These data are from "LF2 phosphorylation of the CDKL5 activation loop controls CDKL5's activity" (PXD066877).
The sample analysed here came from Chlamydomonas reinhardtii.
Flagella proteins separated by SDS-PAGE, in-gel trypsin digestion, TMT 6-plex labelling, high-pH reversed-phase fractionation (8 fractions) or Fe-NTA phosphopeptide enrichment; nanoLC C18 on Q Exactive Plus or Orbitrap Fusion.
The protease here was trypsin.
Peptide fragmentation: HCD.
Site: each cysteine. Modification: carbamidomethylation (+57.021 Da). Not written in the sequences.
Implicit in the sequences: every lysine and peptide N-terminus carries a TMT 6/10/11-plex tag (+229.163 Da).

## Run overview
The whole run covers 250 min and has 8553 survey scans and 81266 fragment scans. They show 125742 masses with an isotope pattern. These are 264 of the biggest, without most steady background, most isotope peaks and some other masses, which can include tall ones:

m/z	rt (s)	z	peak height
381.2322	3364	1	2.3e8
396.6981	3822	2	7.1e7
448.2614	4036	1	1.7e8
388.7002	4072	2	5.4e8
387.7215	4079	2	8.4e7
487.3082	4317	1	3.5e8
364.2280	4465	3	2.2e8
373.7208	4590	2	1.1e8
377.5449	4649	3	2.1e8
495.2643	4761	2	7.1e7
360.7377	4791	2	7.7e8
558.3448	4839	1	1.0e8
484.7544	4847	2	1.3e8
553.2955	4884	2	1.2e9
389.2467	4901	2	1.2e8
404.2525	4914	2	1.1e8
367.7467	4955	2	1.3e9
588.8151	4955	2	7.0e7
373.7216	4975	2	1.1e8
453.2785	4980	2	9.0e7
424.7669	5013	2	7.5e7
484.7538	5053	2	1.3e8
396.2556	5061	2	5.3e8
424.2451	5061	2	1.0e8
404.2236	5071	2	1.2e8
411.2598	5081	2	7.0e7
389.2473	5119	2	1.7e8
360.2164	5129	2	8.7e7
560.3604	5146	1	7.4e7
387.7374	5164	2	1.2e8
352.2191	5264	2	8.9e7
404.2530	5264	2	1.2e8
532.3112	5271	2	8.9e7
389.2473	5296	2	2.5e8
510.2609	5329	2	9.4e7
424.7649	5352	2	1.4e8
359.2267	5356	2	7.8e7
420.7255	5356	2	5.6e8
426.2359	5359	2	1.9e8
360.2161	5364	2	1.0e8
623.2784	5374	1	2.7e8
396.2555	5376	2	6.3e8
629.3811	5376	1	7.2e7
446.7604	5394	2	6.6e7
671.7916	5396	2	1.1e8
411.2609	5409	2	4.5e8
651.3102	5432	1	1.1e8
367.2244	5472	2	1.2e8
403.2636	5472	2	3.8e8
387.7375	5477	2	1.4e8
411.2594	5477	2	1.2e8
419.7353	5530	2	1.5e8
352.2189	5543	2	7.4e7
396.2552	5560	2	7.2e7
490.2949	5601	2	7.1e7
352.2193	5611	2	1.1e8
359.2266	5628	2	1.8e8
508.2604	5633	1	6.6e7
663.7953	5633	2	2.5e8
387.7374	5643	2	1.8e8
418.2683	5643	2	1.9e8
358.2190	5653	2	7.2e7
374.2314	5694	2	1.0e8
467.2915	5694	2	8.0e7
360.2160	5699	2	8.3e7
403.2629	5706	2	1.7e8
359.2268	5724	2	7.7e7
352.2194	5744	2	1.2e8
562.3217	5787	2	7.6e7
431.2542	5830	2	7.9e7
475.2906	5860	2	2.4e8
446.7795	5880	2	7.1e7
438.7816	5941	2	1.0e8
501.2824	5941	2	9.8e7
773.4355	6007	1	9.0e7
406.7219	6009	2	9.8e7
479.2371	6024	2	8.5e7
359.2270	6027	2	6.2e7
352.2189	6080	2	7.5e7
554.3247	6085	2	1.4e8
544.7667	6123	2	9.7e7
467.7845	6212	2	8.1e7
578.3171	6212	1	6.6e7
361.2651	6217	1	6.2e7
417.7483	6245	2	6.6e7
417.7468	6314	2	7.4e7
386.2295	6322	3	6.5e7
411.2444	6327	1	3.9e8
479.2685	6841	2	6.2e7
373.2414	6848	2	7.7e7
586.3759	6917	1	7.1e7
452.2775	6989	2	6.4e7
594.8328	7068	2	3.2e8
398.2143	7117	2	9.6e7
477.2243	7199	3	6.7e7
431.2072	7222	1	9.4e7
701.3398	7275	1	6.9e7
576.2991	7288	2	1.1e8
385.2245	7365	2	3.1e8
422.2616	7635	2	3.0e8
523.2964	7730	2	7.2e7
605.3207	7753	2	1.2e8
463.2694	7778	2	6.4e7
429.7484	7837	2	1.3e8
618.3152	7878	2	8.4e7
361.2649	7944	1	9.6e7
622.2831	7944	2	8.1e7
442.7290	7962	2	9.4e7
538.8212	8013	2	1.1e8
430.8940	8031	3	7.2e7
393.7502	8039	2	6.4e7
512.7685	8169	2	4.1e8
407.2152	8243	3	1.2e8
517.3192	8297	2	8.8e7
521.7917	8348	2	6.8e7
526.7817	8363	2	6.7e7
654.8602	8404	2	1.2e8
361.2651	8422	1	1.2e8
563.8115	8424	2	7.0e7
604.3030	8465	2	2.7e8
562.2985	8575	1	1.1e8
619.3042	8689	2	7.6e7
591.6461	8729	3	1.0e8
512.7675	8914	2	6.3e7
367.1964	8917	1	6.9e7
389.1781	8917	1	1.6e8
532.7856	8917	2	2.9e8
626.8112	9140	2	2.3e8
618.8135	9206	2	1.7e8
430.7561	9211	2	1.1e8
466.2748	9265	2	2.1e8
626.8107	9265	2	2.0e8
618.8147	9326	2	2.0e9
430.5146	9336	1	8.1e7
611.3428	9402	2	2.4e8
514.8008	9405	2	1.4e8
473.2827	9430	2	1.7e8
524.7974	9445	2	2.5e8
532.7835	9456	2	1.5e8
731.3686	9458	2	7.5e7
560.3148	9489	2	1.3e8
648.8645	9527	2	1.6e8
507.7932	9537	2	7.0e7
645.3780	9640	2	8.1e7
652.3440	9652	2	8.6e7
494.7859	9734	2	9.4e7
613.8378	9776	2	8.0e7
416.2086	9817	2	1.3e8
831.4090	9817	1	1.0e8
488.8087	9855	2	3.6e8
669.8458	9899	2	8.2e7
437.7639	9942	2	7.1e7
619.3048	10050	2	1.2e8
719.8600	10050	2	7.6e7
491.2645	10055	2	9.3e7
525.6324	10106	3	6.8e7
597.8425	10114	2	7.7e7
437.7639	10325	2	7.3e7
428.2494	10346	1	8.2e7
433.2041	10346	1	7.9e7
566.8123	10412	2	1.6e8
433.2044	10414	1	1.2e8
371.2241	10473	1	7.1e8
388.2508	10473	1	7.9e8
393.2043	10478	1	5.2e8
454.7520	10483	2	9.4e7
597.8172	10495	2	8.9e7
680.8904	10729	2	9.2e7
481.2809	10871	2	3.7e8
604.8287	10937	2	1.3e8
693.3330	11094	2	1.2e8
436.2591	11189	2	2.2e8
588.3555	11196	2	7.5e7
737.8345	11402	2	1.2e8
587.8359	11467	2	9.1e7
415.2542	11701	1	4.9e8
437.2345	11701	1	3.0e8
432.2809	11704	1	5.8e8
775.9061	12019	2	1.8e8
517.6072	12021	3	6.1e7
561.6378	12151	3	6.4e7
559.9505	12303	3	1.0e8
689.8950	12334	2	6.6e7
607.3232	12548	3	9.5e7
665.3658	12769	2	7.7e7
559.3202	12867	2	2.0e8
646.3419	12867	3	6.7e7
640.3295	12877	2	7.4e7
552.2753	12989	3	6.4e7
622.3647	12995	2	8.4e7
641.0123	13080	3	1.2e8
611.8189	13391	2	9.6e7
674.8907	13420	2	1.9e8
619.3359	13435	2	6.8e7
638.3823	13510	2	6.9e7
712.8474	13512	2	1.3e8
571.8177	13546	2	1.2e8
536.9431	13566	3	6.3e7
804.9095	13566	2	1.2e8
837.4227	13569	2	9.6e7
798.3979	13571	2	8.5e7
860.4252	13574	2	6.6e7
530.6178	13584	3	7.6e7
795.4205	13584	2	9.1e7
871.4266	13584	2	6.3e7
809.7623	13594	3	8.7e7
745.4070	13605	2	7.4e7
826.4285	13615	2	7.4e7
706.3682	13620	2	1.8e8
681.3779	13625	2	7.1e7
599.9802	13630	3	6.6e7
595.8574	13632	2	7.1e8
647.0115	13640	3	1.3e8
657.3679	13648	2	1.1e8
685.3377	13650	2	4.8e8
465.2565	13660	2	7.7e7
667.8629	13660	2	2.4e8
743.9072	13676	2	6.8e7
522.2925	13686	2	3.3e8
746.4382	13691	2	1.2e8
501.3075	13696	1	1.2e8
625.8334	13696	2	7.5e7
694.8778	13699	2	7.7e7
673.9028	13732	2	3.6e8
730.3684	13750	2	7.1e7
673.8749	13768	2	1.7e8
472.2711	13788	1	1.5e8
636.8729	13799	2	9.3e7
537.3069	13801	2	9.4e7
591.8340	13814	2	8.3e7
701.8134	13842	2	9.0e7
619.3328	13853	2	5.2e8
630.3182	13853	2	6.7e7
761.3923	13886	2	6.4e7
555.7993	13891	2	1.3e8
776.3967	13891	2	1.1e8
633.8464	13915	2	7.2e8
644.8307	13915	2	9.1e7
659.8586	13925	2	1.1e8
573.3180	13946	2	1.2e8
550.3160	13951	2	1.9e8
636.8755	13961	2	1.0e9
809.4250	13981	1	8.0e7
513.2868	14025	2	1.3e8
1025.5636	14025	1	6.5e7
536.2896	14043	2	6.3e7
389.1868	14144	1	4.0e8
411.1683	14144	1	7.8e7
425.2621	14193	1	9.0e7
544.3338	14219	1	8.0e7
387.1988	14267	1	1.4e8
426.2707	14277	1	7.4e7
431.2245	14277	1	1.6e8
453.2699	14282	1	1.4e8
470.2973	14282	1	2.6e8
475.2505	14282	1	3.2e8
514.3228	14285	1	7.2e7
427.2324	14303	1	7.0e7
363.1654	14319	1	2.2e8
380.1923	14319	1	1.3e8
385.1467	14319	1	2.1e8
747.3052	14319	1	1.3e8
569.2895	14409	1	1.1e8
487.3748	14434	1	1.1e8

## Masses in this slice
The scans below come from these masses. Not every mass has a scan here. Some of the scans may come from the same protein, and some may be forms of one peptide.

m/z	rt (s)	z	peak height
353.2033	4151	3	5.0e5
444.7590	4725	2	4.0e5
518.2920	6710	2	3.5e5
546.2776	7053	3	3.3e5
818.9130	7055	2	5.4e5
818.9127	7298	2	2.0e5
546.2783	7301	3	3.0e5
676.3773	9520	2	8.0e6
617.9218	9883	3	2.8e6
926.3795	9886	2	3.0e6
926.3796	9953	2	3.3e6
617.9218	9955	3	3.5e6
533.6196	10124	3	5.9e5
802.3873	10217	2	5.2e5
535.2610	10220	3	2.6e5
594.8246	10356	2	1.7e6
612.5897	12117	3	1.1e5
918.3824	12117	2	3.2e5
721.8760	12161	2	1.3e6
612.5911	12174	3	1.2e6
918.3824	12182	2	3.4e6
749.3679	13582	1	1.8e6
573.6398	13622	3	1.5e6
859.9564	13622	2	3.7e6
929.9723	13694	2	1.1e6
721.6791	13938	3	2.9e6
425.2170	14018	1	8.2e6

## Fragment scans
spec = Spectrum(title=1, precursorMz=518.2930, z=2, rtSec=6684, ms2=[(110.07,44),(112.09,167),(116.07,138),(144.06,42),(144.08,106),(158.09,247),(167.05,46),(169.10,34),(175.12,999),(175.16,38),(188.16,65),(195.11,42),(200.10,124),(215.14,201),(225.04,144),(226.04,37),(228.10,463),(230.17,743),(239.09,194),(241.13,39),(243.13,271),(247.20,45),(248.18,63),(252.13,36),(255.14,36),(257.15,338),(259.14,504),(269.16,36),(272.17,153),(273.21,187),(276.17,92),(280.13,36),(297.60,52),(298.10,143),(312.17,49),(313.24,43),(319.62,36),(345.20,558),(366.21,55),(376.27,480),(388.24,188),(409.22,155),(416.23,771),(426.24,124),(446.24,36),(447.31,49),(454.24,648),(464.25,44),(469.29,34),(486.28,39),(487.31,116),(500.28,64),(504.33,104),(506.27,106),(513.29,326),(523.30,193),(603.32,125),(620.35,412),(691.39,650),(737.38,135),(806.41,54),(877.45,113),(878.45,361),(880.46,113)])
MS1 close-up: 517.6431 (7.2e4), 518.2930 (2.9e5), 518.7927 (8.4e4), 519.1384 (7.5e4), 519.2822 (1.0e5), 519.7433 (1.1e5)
Candidates: {"DAPPPPGR": "moderate"}
Fragment matches:
Imm-R-NH3: 112.09
y1-NH3: 158.09
int(AP): 169.10
y1: 175.12
int(PP): 195.11
whole tag: 230.17
int(PPG): 252.13
y3-NH3: 312.17
b1: 345.20
a2: 388.24
y4-NH3: 409.22
b2: 416.23
y4: 426.24
int(PPPPG): 446.24
y5-NH3: 506.27
b3: 513.29
y5: 523.30
y6-NH3: 603.32
y6: 620.35
y7: 691.39

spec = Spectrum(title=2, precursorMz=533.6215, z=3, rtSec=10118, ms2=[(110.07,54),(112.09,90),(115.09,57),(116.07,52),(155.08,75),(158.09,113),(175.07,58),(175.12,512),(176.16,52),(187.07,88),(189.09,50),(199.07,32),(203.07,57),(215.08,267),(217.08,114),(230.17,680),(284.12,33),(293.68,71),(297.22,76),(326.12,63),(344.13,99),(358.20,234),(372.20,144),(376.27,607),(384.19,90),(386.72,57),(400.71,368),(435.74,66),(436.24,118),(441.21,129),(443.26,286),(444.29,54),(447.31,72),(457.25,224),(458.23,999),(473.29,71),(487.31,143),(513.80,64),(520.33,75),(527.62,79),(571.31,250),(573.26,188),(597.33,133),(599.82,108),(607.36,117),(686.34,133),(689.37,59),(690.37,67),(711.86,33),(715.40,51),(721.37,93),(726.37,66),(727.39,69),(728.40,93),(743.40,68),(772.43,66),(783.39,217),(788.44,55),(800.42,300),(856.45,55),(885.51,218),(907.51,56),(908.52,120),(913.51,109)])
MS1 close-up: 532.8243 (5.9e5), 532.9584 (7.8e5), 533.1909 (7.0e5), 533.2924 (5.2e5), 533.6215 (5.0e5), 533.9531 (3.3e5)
Candidates: {"RGGGGEGLLDGPER": "very strong"}
Fragment matches:
Imm-R-NH3: 112.09
int(GP): 155.08
y1-NH3: 158.09
y1: 175.12
int(GE): 187.07
whole tag: 230.17
int(GPE): 284.12
b6++: 372.20
y3-NH3: 384.19
b7++: 400.71
y4-NH3: 441.21
b8++: 457.25
y4: 458.23
b9++: 513.80
precursor-H2O+++: 527.62
b10++: 571.31
y5: 573.26
b5-NH3: 597.33
b11++: 599.82
y6: 686.34
a6: 715.40
b6-NH3: 726.37
b6: 743.40
a7: 772.43
b7-NH3: 783.39
b7: 800.42
y8: 856.45
a8: 885.51
b8: 913.51

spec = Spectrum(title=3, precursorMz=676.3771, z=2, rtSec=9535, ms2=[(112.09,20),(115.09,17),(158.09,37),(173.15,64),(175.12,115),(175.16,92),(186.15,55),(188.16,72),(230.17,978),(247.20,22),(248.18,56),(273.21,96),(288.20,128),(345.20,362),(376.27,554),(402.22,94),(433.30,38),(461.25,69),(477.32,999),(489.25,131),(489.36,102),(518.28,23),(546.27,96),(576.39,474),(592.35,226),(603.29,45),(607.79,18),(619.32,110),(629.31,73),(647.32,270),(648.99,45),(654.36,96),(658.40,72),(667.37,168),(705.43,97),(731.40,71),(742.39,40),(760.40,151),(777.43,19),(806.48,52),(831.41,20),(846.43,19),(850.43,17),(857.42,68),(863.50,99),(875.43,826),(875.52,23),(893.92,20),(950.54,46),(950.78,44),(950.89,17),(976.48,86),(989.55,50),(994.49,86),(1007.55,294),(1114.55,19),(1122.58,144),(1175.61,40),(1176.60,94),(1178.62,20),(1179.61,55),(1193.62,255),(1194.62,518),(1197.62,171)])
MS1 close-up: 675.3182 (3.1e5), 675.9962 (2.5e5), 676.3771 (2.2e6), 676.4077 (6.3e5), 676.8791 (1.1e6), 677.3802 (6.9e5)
Candidates: {"DGSGTIDTK": "very strong"}
Fragment matches:
whole tag: 230.17
b1: 345.20
y1: 376.27
b2: 402.22
a3: 461.25
y2: 477.32
b3: 489.25
a4: 518.28
b4: 546.27
y3: 592.35
a5: 619.32
b5-H2O: 629.31
b5: 647.32
precursor-H2O++: 667.37
y4: 705.43
b6-H2O: 742.39
b6: 760.40
y5: 806.48
b7-H2O: 857.42
y6: 863.50
b7: 875.43
y7: 950.54
b8: 976.48
y8-H2O: 989.55
y8: 1007.55

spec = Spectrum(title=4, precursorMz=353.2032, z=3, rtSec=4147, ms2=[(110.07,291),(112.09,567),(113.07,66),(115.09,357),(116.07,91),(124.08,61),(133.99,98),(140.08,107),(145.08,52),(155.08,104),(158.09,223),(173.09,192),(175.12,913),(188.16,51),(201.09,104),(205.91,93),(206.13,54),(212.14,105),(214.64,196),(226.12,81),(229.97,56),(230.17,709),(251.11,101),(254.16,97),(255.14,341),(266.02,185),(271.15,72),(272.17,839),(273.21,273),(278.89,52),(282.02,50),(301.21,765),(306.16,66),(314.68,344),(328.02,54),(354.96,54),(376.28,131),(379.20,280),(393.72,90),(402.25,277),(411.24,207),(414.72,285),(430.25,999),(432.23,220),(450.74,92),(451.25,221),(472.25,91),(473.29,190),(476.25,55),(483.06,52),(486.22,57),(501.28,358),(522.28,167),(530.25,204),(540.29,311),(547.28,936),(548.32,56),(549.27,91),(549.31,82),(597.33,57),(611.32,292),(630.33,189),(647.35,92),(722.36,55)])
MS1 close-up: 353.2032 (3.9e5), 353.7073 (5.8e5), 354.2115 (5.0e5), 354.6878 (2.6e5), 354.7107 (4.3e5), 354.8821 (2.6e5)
Candidates: {"AEAERPR": "very strong"}
Fragment matches:
Imm-R-NH3: 112.09
y1-NH3: 158.09
int(EA-CO): 173.09
y1: 175.12
int(EA): 201.09
y3-NH3++: 206.13
y3++: 214.64
whole tag: 230.17
y2-H2O: 254.16
y2-NH3: 255.14
y2: 272.17
a1: 273.21
b1: 301.21
y5-NH3++: 306.16
y5++: 314.68
y6++: 379.20
b5++: 393.72
a2: 402.25
y3-NH3: 411.24
b2: 430.25
a3: 473.29
int(EAER): 486.22
b3: 501.28
y4-NH3: 540.29
y5-NH3: 611.32
b4: 630.33

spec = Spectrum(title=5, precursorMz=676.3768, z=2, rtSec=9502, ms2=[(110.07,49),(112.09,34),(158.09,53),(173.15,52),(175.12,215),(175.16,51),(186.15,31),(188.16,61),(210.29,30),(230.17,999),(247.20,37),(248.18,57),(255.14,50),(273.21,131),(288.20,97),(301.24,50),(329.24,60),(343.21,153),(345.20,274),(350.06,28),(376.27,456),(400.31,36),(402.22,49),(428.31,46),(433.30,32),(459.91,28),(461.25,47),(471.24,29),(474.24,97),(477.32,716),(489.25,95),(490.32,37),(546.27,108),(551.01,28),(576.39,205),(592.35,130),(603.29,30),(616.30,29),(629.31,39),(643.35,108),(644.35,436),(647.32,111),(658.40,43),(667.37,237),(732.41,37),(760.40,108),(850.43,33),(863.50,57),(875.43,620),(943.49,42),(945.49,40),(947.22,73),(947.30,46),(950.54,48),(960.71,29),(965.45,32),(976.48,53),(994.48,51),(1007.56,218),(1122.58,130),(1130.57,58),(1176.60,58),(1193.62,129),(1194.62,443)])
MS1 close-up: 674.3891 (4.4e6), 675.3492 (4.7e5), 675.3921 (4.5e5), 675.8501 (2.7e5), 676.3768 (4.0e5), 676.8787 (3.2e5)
Same precursor as scan 3. The peaks in common include scan 3's b7, b8, y1, y2, y3, y6, y7 and y8.
Candidates: {"DGSGTIDTK": "very strong"}
Fragment matches:
whole tag: 230.17
b1: 345.20
y1: 376.27
b2: 402.22
a3: 461.25
b3-H2O: 471.24
y2: 477.32
b3: 489.25
b4: 546.27
y3: 592.35
b5-H2O: 629.31
b5: 647.32
precursor-H2O++: 667.37
a6: 732.41
b6: 760.40
y6: 863.50
b7: 875.43
y7: 950.54
b8: 976.48
y8: 1007.56

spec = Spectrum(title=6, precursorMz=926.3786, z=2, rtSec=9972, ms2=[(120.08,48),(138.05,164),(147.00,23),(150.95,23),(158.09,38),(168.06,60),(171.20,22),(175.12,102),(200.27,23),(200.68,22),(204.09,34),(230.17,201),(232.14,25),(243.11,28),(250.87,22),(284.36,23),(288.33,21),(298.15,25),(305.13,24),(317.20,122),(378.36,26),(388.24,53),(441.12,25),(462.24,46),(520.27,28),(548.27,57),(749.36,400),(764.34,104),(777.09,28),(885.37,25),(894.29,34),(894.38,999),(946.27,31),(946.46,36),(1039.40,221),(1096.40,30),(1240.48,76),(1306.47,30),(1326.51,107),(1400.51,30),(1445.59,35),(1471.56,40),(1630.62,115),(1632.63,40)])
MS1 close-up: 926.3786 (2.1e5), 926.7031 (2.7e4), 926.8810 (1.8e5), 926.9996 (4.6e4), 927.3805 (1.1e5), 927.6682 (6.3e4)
Candidates: {"SACSECDGTEFM(+15.99)GR": "very strong"}
Fragment matches:
Imm-F: 120.08
y1-NH3: 158.09
y1: 175.12
whole tag: 230.17
y2: 232.14
b1: 317.20
b2: 388.24
y4-CH4SO: 462.24
a3: 520.27
b3: 548.27
y7-CH4SO: 749.36
b5: 764.34
precursor-CH4SO++: 894.38
b7: 1039.40
y11-CH4SO: 1240.48
b10: 1326.51
y12-CH4SO: 1400.51
y13-CH4SO: 1471.56

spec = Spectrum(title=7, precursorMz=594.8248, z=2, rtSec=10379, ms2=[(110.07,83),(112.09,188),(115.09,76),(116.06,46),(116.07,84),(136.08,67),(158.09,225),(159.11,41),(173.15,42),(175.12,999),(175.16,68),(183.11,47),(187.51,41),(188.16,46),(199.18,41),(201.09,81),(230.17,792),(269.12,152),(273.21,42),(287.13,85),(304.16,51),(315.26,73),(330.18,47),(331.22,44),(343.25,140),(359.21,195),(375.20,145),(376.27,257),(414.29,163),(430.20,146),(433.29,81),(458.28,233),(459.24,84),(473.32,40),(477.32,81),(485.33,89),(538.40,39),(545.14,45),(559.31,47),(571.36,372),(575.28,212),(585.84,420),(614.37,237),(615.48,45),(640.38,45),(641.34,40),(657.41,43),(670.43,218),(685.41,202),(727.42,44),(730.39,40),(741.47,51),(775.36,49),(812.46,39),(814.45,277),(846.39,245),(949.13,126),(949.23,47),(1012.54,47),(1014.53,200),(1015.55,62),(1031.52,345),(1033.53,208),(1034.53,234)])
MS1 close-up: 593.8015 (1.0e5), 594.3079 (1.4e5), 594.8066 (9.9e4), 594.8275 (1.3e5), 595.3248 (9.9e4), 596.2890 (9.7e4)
Candidates: {"LAAEAEAER": "very strong"}
Fragment matches:
Imm-R-NH3: 112.09
y1-NH3: 158.09
y1: 175.12
whole tag: 230.17
y2-NH3: 287.13
y2: 304.16
a1: 315.26
b1: 343.25
y3: 375.20
b2: 414.29
b3: 485.33
y5: 575.28
b4: 614.37
a5: 657.41
b5: 685.41
y7: 775.36
b6: 814.45
y8: 846.39
b8: 1014.53

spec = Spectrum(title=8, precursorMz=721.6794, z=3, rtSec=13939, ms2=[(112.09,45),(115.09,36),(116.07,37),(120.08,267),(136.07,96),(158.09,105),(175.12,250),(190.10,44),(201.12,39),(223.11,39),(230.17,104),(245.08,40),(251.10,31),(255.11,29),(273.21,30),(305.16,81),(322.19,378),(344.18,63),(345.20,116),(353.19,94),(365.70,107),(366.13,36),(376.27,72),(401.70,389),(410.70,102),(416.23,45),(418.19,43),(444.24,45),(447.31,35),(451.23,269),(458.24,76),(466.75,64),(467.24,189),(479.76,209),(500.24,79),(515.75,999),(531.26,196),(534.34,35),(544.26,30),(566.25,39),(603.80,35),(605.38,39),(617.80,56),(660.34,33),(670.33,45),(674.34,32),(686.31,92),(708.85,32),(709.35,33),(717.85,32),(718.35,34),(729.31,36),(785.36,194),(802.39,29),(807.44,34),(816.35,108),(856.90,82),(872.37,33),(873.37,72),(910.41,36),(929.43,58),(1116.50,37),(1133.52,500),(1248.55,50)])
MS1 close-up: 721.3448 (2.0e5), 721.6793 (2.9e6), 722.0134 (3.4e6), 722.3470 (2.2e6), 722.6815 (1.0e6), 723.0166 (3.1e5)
Candidates: {"DADRDLN(+0.98)GFLSYDEFR": "very strong"}
Fragment matches:
Imm-R-NH3: 112.09
Imm-F: 120.08
Imm-Y: 136.07
y1-NH3: 158.09
y1: 175.12
int(LS): 201.12
int(SY-CO): 223.11
whole tag: 230.17
int(DE): 245.08
int(SY): 251.10
y2-NH3: 305.16
y2: 322.19
b4++: 344.18
b1: 345.20
int(SYD): 366.13
b5++: 401.70
b2: 416.23
y3: 451.23
b6++: 458.24
int(DRDL): 500.24
b7++: 515.75
b3: 531.26
b8++: 544.26
y4: 566.25
b9++: 617.80
b4-NH3: 670.33
b10++: 674.34
b11-H2O++: 708.85
b11-H2O++ 13C: 709.35
b11++: 717.85
b11++ 13C: 718.35
y5: 729.31
b5-NH3: 785.36
b5: 802.39
y6: 816.35
b13++: 856.90
y7: 929.43
y9-NH3: 1116.50
y9: 1133.52
y10: 1248.55

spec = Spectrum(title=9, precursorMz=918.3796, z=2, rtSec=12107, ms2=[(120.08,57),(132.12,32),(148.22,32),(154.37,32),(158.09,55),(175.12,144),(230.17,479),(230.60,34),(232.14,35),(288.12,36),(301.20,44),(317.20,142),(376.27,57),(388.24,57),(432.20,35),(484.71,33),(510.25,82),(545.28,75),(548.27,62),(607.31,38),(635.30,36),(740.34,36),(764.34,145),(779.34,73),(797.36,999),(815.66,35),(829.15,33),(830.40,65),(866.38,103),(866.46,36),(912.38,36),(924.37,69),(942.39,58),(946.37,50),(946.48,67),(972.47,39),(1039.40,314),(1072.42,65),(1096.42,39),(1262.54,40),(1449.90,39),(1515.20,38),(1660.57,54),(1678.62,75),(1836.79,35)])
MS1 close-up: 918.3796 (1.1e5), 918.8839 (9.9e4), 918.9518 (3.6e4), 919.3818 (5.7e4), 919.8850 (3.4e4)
Relative to scan 6, the neutral mass is about 16.00 Da lighter. The peaks in common include scan 6's b1, b2, b3, b5, b7, y1 and y2.
Candidates: {"SACSECDGTEFMGR": "very strong"}
Fragment matches:
Imm-F: 120.08
y1-NH3: 158.09
y1: 175.12
whole tag: 230.17
y2: 232.14
int(GTE): 288.12
b1: 317.20
b2: 388.24
y4: 510.25
b3: 548.27
a4: 607.31
b4: 635.30
y6: 740.34
b5: 764.34
y7-H2O: 779.34
y7: 797.36
y8: 912.38
b6: 924.37
b7: 1039.40
y9: 1072.42
b8: 1096.42

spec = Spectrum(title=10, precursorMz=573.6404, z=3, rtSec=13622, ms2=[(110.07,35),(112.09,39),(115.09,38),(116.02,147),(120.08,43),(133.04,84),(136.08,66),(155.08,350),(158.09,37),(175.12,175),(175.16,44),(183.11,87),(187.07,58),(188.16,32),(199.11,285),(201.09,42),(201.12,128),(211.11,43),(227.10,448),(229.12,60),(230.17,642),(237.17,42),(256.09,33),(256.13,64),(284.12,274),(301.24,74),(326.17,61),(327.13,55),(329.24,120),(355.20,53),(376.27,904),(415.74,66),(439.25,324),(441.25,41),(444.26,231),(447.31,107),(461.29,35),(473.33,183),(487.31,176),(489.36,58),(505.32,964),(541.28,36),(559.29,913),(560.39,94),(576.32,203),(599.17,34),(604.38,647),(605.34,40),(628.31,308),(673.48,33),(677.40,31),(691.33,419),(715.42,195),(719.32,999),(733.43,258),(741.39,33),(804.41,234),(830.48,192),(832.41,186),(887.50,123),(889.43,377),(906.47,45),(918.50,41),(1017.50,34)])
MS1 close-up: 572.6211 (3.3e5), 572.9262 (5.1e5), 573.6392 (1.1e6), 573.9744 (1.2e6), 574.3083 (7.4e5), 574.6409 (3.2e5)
Candidates: {"VDDCIGPEVEK": "very strong"}
Fragment matches:
Imm-C(cam): 133.04
int(GP): 155.08
int(PE-CO): 199.11
int(EV-CO): 201.12
int(EV-H2O): 211.11
int(PE): 227.10
int(EV): 229.12
whole tag: 230.17
int(GPE): 284.12
a1: 301.24
int(PEV): 326.17
b1: 329.24
y1: 376.27
y5++: 415.74
b2: 444.26
y2-H2O: 487.31
y2: 505.32
b3-H2O: 541.28
b3: 559.29
y3: 604.38
a4: 691.33
y4-H2O: 715.42
b4: 719.32
y4: 733.43
a5: 804.41
y5: 830.48
b5: 832.41
y6: 887.50
b6: 889.43

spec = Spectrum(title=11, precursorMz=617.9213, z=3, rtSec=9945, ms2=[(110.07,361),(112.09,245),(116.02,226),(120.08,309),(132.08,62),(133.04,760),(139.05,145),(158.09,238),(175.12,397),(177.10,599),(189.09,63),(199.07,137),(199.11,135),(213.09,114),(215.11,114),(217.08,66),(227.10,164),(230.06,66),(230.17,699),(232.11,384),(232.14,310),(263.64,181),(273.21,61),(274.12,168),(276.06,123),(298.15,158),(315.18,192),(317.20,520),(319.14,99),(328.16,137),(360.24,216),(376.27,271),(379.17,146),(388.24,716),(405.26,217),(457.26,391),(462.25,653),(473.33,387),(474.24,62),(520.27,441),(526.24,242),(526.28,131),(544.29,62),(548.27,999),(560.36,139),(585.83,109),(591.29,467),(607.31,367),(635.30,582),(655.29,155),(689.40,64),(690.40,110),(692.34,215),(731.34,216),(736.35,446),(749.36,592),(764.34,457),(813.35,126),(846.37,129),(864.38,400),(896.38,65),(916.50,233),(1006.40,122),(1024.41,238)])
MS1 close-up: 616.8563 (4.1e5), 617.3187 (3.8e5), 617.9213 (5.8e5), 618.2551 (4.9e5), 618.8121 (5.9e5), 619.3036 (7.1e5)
The same neutral mass as scan 6, in a different charge state and at about the same time. The peaks in common include scan 6's b1, b2, b3, b5, y1 and y2.
Candidates: {"SACSECDGTEFM(+15.99)GR": "very strong"}
Fragment matches:
Imm-R-NH3: 112.09
Imm-F: 120.08
Imm-C(cam): 133.04
y1-NH3: 158.09
y1: 175.12
y2-NH3: 215.11
whole tag: 230.17
y2: 232.14
y3-CH4SO: 315.18
b1: 317.20
y5-H2O++: 319.14
a2: 360.24
y3: 379.17
b2: 388.24
y4-CH4SO: 462.25
a3: 520.27
y4: 526.24
b3: 548.27
y5-CH4SO: 591.29
a4: 607.31
b4: 635.30
y5: 655.29
y6-CH4SO: 692.34
a5: 736.35
y7-CH4SO: 749.36
b5: 764.34
y7: 813.35
y8-CH4SO: 864.38
y9-CH4SO: 1024.41

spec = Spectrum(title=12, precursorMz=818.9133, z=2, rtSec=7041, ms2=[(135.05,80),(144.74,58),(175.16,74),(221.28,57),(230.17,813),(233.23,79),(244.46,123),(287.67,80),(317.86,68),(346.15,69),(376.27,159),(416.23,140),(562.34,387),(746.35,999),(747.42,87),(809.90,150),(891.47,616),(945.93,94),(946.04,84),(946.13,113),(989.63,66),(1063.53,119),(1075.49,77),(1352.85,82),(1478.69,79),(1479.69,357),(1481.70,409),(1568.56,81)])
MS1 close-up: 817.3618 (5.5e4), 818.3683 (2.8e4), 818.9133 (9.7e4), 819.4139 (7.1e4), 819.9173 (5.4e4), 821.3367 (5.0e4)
Candidates: {"GEGTGDGSGQGEK": "strong"}
Fragment matches:
whole tag: 230.17
y1: 376.27
b2: 416.23
y3: 562.34
b6: 746.35
y5: 747.42
precursor-H2O++: 809.90
y7: 891.47
y9: 1063.53
b10: 1075.49

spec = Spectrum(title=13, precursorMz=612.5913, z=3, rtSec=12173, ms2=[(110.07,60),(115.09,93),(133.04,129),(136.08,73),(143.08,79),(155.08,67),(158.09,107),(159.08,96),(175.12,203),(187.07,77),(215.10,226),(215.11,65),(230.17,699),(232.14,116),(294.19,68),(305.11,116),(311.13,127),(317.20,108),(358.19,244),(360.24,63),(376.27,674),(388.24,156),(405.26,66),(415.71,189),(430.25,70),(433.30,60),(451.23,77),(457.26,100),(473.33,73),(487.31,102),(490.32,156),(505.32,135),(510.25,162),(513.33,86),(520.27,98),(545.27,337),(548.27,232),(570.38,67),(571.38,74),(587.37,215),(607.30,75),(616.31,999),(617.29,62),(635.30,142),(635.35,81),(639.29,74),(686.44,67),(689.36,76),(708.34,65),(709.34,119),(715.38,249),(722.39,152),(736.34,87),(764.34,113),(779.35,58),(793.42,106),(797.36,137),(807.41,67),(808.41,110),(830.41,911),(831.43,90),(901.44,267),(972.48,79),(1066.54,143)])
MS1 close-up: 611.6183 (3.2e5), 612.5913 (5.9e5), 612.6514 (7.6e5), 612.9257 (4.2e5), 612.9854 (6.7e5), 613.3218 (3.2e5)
The same neutral mass as scan 9, at another charge. Recurring here: that scan's b2, b3, b4, b5, y1, y2, y4 and y7.
Candidates: {"SACSECDGTEFMGR": "very strong"}
Fragment matches:
Imm-C(cam): 133.04
y1-NH3: 158.09
y1: 175.12
y2-NH3: 215.11
whole tag: 230.17
y2: 232.14
b1: 317.20
a2: 360.24
b2: 388.24
y4: 510.25
a3: 520.27
b3: 548.27
a4: 607.30
b4-H2O: 617.29
b4: 635.30
y5: 639.29
a5: 736.34
b5: 764.34
y7-H2O: 779.35
y7: 797.36

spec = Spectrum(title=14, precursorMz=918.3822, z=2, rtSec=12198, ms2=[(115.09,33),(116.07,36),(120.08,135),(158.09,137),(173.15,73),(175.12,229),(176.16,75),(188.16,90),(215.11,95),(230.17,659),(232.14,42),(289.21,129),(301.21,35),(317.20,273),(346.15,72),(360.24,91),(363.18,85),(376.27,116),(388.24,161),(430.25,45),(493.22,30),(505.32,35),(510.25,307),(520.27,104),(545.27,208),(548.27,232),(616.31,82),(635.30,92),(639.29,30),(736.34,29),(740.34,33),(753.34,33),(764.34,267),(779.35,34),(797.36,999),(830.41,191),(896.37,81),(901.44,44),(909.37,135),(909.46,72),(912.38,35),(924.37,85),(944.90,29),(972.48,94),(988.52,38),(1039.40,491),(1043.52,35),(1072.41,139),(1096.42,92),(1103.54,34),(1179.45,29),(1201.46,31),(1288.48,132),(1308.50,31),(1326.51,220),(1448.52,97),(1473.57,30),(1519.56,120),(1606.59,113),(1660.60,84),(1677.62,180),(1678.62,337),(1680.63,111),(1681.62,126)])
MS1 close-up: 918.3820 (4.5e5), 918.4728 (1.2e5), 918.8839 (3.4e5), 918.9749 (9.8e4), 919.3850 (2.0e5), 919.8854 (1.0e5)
Same neutral mass as scan 13, in a different charge state and at about the same time. Shared peaks include that scan's b3, b4, b5, y1, y2, y4, y5 and y7.
Candidates: {"SACSECDGTEFMGR": "very strong"}
Fragment matches:
Imm-F: 120.08
y1-NH3: 158.09
y1: 175.12
y2-NH3: 215.11
whole tag: 230.17
y2: 232.14
a1: 289.21
b1: 317.20
y3-NH3: 346.15
a2: 360.24
y3: 363.18
b2: 388.24
y4-NH3: 493.22
y4: 510.25
a3: 520.27
b3: 548.27
b4: 635.30
y5: 639.29
a5: 736.34
y6: 740.34
b5: 764.34
y7-H2O: 779.35
y7: 797.36
a6: 896.37
precursor-H2O++: 909.37
y8: 912.38
b6: 924.37
b7: 1039.40
y9: 1072.41
b8: 1096.42
b9-H2O: 1179.45
y10: 1201.46
y11: 1288.48
b10-H2O: 1308.50
b10: 1326.51
y12: 1448.52
b11: 1473.57
y13: 1519.56

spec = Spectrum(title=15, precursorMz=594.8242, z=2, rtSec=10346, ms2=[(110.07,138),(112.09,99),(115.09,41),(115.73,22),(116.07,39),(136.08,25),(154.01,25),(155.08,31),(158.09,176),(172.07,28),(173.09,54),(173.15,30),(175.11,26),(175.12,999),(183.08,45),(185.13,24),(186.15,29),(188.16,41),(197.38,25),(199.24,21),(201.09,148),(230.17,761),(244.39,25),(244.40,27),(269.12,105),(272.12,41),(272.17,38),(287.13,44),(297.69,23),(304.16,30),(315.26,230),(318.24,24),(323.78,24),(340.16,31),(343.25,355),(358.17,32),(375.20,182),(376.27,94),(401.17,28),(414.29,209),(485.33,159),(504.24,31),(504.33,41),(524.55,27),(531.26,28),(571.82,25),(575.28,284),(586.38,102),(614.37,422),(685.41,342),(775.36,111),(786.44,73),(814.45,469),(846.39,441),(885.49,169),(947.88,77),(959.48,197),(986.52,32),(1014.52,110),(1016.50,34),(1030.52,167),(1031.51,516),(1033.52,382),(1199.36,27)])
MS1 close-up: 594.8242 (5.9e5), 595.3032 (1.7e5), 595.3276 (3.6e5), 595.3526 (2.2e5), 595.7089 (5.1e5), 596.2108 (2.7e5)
Same precursor as scan 7. Recurring here: that scan's b6, b8, y1, y2, y3, y5, y7 and y8.
Candidates: {"LAAEAEAER": "very strong"}
Fragment matches:
Imm-R-NH3: 112.09
y1-NH3: 158.09
int(AE-CO): 173.09
y1: 175.12
int(AE-H2O): 183.08
int(AE): 201.09
whole tag: 230.17
int(AAE): 272.12
y2-NH3: 287.13
y2: 304.16
a1: 315.26
b1: 343.25
y3-NH3: 358.17
y3: 375.20
int(AEAE): 401.17
b2: 414.29
b3: 485.33
y4: 504.24
y5: 575.28
a4: 586.38
b4: 614.37
b5: 685.41
y7: 775.36
b6: 814.45
y8: 846.39
b7: 885.49
b8: 1014.52

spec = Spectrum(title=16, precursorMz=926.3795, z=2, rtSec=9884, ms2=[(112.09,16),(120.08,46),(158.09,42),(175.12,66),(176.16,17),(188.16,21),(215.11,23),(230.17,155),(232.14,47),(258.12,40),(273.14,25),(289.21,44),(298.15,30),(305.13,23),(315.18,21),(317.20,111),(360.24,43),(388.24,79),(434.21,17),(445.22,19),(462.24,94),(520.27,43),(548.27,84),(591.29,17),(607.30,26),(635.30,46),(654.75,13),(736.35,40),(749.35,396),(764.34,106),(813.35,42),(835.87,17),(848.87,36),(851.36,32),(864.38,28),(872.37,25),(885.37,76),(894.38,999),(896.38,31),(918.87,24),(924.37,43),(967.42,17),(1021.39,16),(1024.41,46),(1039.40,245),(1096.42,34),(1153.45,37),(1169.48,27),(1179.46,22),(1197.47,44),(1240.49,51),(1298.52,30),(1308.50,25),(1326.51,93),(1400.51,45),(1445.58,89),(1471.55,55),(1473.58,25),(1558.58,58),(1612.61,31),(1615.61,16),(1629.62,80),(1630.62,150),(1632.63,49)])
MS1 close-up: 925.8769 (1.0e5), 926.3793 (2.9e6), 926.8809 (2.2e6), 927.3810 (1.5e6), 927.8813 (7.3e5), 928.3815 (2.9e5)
The same precursor as scan 6. The peaks in common include scan 6's b1, b2, b3, b5, b7, b10, y1 and y2.
Candidates: {"SACSECDGTEFM(+15.99)GR": "very strong"}
Fragment matches:
Imm-R-NH3: 112.09
Imm-F: 120.08
y1-NH3: 158.09
y1: 175.12
y2-NH3: 215.11
whole tag: 230.17
y2: 232.14
a1: 289.21
y3-CH4SO: 315.18
b1: 317.20
a2: 360.24
b2: 388.24
y4-CH4SO: 462.24
a3: 520.27
b3: 548.27
y5-CH4SO: 591.29
a4: 607.30
b4: 635.30
a5: 736.35
y7-CH4SO: 749.35
b5: 764.34
y7: 813.35
y8-CH4SO: 864.38
precursor-CH4SO++: 894.38
a6: 896.38
b6: 924.37
b7-H2O: 1021.39
y9-CH4SO: 1024.41
b7: 1039.40
b8: 1096.42
y10-CH4SO: 1153.45
a9: 1169.48
b9-H2O: 1179.46
b9: 1197.47
y11-CH4SO: 1240.49
a10: 1298.52
b10-H2O: 1308.50
b10: 1326.51
y12-CH4SO: 1400.51
a11: 1445.58
y13-CH4SO: 1471.55
b11: 1473.58

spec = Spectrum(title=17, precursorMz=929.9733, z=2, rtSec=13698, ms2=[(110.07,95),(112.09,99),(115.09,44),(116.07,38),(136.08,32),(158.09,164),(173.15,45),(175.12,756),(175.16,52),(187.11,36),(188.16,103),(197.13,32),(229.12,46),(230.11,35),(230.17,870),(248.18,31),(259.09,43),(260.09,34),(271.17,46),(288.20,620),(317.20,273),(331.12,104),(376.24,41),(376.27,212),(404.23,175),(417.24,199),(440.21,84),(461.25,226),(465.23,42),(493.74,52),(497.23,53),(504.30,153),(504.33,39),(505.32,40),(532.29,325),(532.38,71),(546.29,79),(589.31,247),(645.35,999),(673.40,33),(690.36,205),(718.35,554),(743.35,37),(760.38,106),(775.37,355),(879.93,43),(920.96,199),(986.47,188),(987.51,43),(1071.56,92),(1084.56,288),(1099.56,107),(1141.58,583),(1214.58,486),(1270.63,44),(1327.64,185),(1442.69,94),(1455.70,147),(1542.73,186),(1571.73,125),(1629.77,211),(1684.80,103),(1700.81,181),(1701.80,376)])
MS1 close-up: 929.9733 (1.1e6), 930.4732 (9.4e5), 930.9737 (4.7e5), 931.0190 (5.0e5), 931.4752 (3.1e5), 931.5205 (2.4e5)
Candidates: {"SSGAGEGPGGLDVEELR": "very strong"}
Fragment matches:
Imm-R-NH3: 112.09
y1-NH3: 158.09
y1: 175.12
int(LD): 229.12
whole tag: 230.17
int(EE): 259.09
y2-NH3: 271.17
y2: 288.20
b1: 317.20
a2: 376.24
b2: 404.23
y3: 417.24
int(PGGLD): 440.21
b3: 461.25
a4: 504.30
b4: 532.29
y4: 546.29
b5: 589.31
y5: 645.35
a6: 690.36
b6: 718.35
y6-NH3: 743.35
y6: 760.38
b7: 775.37
precursor-H2O++: 920.96
b10: 986.47
y9: 987.51
a11: 1071.56
y10: 1084.56
b11: 1099.56
y11: 1141.58
b12: 1214.58
y12: 1270.63
y13: 1327.64
b14: 1442.69
y15: 1455.70
y16: 1542.73
b15: 1571.73
b16: 1684.80

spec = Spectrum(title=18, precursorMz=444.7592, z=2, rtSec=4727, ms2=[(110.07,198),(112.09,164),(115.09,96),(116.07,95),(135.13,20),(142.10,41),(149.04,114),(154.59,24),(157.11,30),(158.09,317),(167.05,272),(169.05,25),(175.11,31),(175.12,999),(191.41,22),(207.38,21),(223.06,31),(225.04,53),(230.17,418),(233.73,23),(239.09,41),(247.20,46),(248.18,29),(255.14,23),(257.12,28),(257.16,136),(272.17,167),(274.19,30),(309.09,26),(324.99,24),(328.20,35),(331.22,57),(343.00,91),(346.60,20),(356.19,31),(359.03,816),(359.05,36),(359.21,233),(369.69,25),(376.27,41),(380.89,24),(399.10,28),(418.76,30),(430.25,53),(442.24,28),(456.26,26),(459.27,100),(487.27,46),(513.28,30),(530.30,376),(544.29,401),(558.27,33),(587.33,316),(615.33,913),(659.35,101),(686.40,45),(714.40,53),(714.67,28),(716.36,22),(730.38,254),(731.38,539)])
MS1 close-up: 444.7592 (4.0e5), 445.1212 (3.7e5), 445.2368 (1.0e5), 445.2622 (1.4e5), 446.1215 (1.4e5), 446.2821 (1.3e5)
Candidates: {"EAGGAVR": "moderate"}
Fragment matches:
Imm-R-NH3: 112.09
y1-H2O: 157.11
y1-NH3: 158.09
y1: 175.12
whole tag: 230.17
int(AGGA): 257.12
y2-NH3: 257.16
y2: 274.19
y3-NH3: 328.20
a1: 331.22
b1: 359.21
b2: 430.25
y5-NH3: 442.24
y5: 459.27
b3: 487.27
y6-NH3: 513.28
y6: 530.30
b4: 544.29
a5: 587.33
b5: 615.33
a6: 686.40
b6: 714.40

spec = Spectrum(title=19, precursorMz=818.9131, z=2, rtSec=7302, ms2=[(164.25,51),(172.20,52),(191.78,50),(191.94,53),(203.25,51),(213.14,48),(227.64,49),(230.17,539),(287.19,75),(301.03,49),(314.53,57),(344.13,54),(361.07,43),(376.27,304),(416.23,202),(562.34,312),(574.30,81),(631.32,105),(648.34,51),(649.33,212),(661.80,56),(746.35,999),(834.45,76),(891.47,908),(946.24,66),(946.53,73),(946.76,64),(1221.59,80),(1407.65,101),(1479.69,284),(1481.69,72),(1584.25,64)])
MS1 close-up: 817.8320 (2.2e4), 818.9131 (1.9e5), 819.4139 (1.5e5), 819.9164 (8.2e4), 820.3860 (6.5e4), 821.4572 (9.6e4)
Same precursor as scan 12, but 4 min later. The peaks in common include scan 12's b2, b6, y1, y3 and y7.
Candidates: {"GEGTGDGSGQGEK": "very strong"}
Fragment matches:
whole tag: 230.17
b1: 287.19
y1: 376.27
b2: 416.23
y3: 562.34
b4: 574.30
b5: 631.32
b6: 746.35
y6: 834.45
y7: 891.47
y11: 1221.59

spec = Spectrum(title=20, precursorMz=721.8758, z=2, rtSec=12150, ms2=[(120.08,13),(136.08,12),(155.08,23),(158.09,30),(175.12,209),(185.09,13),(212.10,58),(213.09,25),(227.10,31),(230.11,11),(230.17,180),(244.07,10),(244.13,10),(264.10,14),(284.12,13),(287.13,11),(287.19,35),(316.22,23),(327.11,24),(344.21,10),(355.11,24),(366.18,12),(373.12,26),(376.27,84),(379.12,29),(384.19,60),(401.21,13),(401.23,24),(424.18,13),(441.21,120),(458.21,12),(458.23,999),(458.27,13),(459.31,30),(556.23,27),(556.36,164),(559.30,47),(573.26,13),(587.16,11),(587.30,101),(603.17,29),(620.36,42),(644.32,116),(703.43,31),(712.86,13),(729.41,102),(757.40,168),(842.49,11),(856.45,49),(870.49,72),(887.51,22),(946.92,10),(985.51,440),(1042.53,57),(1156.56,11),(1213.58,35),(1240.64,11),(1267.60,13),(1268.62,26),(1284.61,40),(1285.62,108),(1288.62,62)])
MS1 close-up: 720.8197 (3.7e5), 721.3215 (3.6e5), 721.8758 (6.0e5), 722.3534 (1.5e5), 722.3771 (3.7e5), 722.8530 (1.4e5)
Relative to scan 2, the neutral mass is about 156.11 Da lighter. Recurring here: scan 2's y1, y4, y5 and y8. Shifted by that mass: scan 2's b6 to 587.30 (b5 here), b7 to 644.32 (b6 here), b8 to 757.40 (b7 here).
Candidates: {"GGGGEGLLDGPER": "very strong"}
Fragment matches:
int(GP): 155.08
y1-NH3: 158.09
y1: 175.12
int(PE): 227.10
whole tag: 230.17
int(GPE): 284.12
y2-NH3: 287.13
b1: 287.19
a2: 316.22
b2: 344.21
y3-NH3: 384.19
y3: 401.21
b3: 401.23
y4-NH3: 441.21
y4: 458.23
y5-NH3: 556.23
a5: 559.30
y5: 573.26
b5: 587.30
b6: 644.32
precursor-H2O++: 712.86
a7: 729.41
b7: 757.40
a8: 842.49
y8: 856.45
b8: 870.49
b9: 985.51
b10: 1042.53
y12: 1156.56
b12: 1268.62

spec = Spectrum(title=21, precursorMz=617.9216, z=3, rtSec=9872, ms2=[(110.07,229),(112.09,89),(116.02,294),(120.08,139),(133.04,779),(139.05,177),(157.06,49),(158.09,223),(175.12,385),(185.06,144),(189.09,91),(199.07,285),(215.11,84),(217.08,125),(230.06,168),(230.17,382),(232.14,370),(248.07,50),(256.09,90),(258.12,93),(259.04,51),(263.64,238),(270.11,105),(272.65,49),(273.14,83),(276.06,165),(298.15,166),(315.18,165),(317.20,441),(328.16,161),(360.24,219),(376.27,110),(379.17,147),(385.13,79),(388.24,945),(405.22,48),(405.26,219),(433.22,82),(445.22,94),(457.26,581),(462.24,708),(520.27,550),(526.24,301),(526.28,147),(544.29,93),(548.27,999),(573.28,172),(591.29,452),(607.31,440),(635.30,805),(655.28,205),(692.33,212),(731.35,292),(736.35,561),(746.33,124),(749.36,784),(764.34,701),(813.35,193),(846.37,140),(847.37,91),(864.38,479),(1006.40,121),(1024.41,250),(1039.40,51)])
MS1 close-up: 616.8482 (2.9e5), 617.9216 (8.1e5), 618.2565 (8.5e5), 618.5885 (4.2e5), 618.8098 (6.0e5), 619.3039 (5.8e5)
The same neutral mass as scan 6, in a different charge state, but 2 min earlier. Shared peaks include scan 6's b1, b2, b3, b5, b7, y1 and y2.
Candidates: {"SACSECDGTEFM(+15.99)GR": "very strong"}
Fragment matches:
Imm-R-NH3: 112.09
Imm-F: 120.08
Imm-C(cam): 133.04
y1-NH3: 158.09
y1: 175.12
y2-NH3: 215.11
whole tag: 230.17
y2: 232.14
y3-CH4SO: 315.18
b1: 317.20
a2: 360.24
y3: 379.17
b2: 388.24
y4-CH4SO: 462.24
a3: 520.27
y4: 526.24
b3: 548.27
y5-CH4SO: 591.29
a4: 607.31
b4: 635.30
y5: 655.28
y6-CH4SO: 692.33
a5: 736.35
b5-H2O: 746.33
y7-CH4SO: 749.36
b5: 764.34
y7: 813.35
y8-CH4SO: 864.38
y9-CH4SO: 1024.41
b7: 1039.40

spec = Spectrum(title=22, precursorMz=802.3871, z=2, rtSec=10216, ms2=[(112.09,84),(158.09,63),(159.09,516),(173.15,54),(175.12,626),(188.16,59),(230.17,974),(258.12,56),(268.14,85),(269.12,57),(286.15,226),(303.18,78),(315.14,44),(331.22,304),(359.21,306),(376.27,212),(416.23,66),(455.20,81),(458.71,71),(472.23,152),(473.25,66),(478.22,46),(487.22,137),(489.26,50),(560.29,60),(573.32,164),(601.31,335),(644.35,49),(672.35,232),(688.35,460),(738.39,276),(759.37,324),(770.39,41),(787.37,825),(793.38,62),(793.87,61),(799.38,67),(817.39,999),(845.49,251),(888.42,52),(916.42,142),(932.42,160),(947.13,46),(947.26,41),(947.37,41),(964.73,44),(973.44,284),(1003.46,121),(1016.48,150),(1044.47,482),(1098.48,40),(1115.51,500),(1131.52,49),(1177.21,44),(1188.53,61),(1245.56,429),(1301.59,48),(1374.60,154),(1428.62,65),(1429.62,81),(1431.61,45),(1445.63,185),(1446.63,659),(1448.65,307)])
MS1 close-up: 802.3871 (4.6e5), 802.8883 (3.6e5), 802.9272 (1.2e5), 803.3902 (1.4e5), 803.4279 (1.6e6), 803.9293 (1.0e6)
Candidates: {"EGGQADEGAAWQR": "very strong"}
Fragment matches:
Imm-R-NH3: 112.09
y1-NH3: 158.09
Imm-W: 159.09
y1: 175.12
whole tag: 230.17
int(AW): 258.12
y2-NH3: 286.15
y2: 303.18
int(WQ): 315.14
a1: 331.22
b1: 359.21
b2: 416.23
y3-NH3: 472.23
b3: 473.25
y3: 489.26
y4: 560.29
a4: 573.32
b4: 601.31
a5: 644.35
b5: 672.35
y6: 688.35
b6: 787.37
precursor-H2O++: 793.38
precursor-NH3++: 793.87
y7-H2O: 799.38
y7: 817.39
a7: 888.42
b7: 916.42
y8: 932.42
b8: 973.44
y9: 1003.46
a9: 1016.48
b9: 1044.47
b10-NH3: 1098.48
b10: 1115.51
y10: 1131.52
y11: 1188.53
y12: 1245.56
b11: 1301.59

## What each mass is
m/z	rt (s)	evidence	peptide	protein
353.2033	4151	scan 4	AEAERPR	Uncharacterized protein (A0A2K3DAE9)
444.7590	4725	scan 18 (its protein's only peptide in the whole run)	EAGGAVR (uncertain)	Uncharacterized protein (A0A2K3CPL1), if the peptide is right (rests on one peptide)
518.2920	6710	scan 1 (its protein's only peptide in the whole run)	DAPPPPGR (uncertain)	MI domain-containing protein (A0A2K3CNL9), if the peptide is right (rests on one peptide)
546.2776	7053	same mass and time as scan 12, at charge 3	GEGTGDGSGQGEK	Uncharacterized protein (A0A2K3E7X6)
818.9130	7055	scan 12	GEGTGDGSGQGEK	Uncharacterized protein (A0A2K3E7X6)
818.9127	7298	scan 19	GEGTGDGSGQGEK	Uncharacterized protein (A0A2K3E7X6)
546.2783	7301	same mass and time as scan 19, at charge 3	GEGTGDGSGQGEK	Uncharacterized protein (A0A2K3E7X6)
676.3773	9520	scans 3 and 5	DGSGTIDTK	Dynein 18 kDa light chain, flagellar outer arm (Q39584)
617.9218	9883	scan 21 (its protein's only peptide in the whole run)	SACSECDGTEFM(+15.99)GR	RRM domain-containing protein (A0A2K3DDE6) (rests on one peptide)
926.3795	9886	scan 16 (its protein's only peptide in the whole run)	SACSECDGTEFM(+15.99)GR	RRM domain-containing protein (A0A2K3DDE6) (rests on one peptide)
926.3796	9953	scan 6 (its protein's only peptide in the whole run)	SACSECDGTEFM(+15.99)GR	RRM domain-containing protein (A0A2K3DDE6) (rests on one peptide)
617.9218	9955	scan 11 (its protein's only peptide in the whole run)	SACSECDGTEFM(+15.99)GR	RRM domain-containing protein (A0A2K3DDE6) (rests on one peptide)
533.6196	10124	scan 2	RGGGGEGLLDGPER	Uncharacterized protein (A0A2K3DAE9)
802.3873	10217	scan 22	EGGQADEGAAWQR	Uncharacterized protein (A0A2K3DAE9)
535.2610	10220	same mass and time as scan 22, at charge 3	EGGQADEGAAWQR	Uncharacterized protein (A0A2K3DAE9)
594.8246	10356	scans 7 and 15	LAAEAEAER	Uncharacterized protein (A0A2K3E7X6)
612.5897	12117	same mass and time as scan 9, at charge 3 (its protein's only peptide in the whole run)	SACSECDGTEFMGR	RRM domain-containing protein (A0A2K3DDE6) (rests on one peptide)
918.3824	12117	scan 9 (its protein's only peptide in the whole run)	SACSECDGTEFMGR	RRM domain-containing protein (A0A2K3DDE6) (rests on one peptide)
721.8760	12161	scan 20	GGGGEGLLDGPER	Uncharacterized protein (A0A2K3DAE9)
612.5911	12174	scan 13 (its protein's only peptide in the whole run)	SACSECDGTEFMGR	RRM domain-containing protein (A0A2K3DDE6) (rests on one peptide)
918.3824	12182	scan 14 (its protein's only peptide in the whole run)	SACSECDGTEFMGR	RRM domain-containing protein (A0A2K3DDE6) (rests on one peptide)
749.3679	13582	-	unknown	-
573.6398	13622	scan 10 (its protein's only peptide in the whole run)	VDDCIGPEVEK	Phosphoglycerate kinase, chloroplastic (P41758) (rests on one peptide)
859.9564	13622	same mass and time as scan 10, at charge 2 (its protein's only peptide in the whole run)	VDDCIGPEVEK	Phosphoglycerate kinase, chloroplastic (P41758) (rests on one peptide)
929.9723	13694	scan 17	SSGAGEGPGGLDVEELR	Uncharacterized protein (A0A2K3DAE9)
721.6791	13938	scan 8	DADRDLN(+0.98)GFLSYDEFR	Dynein 18 kDa light chain, flagellar outer arm (Q39584)
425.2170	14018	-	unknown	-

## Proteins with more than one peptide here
- Scans 2, 4, 17, 20 and 22: 5 peptides of Uncharacterized protein (CHLRE_10g439750v5, A0A2K3DAE9). These scans cover residues 674-697, 1081-1094 and 1771-1783 of its 2118 residues.
- Scans 3, 5 and 8: 2 peptides of Dynein 18 kDa light chain, flagellar outer arm (Q39584). These scans cover residues 33-41 and 140-155 of its 159 residues.
- Scans 7, 12, 15 and 19: 2 peptides of Uncharacterized protein (CHLRE_01g049300v5, A0A2K3E7X6). These scans cover residues 441-449 and 797-809 of its 834 residues.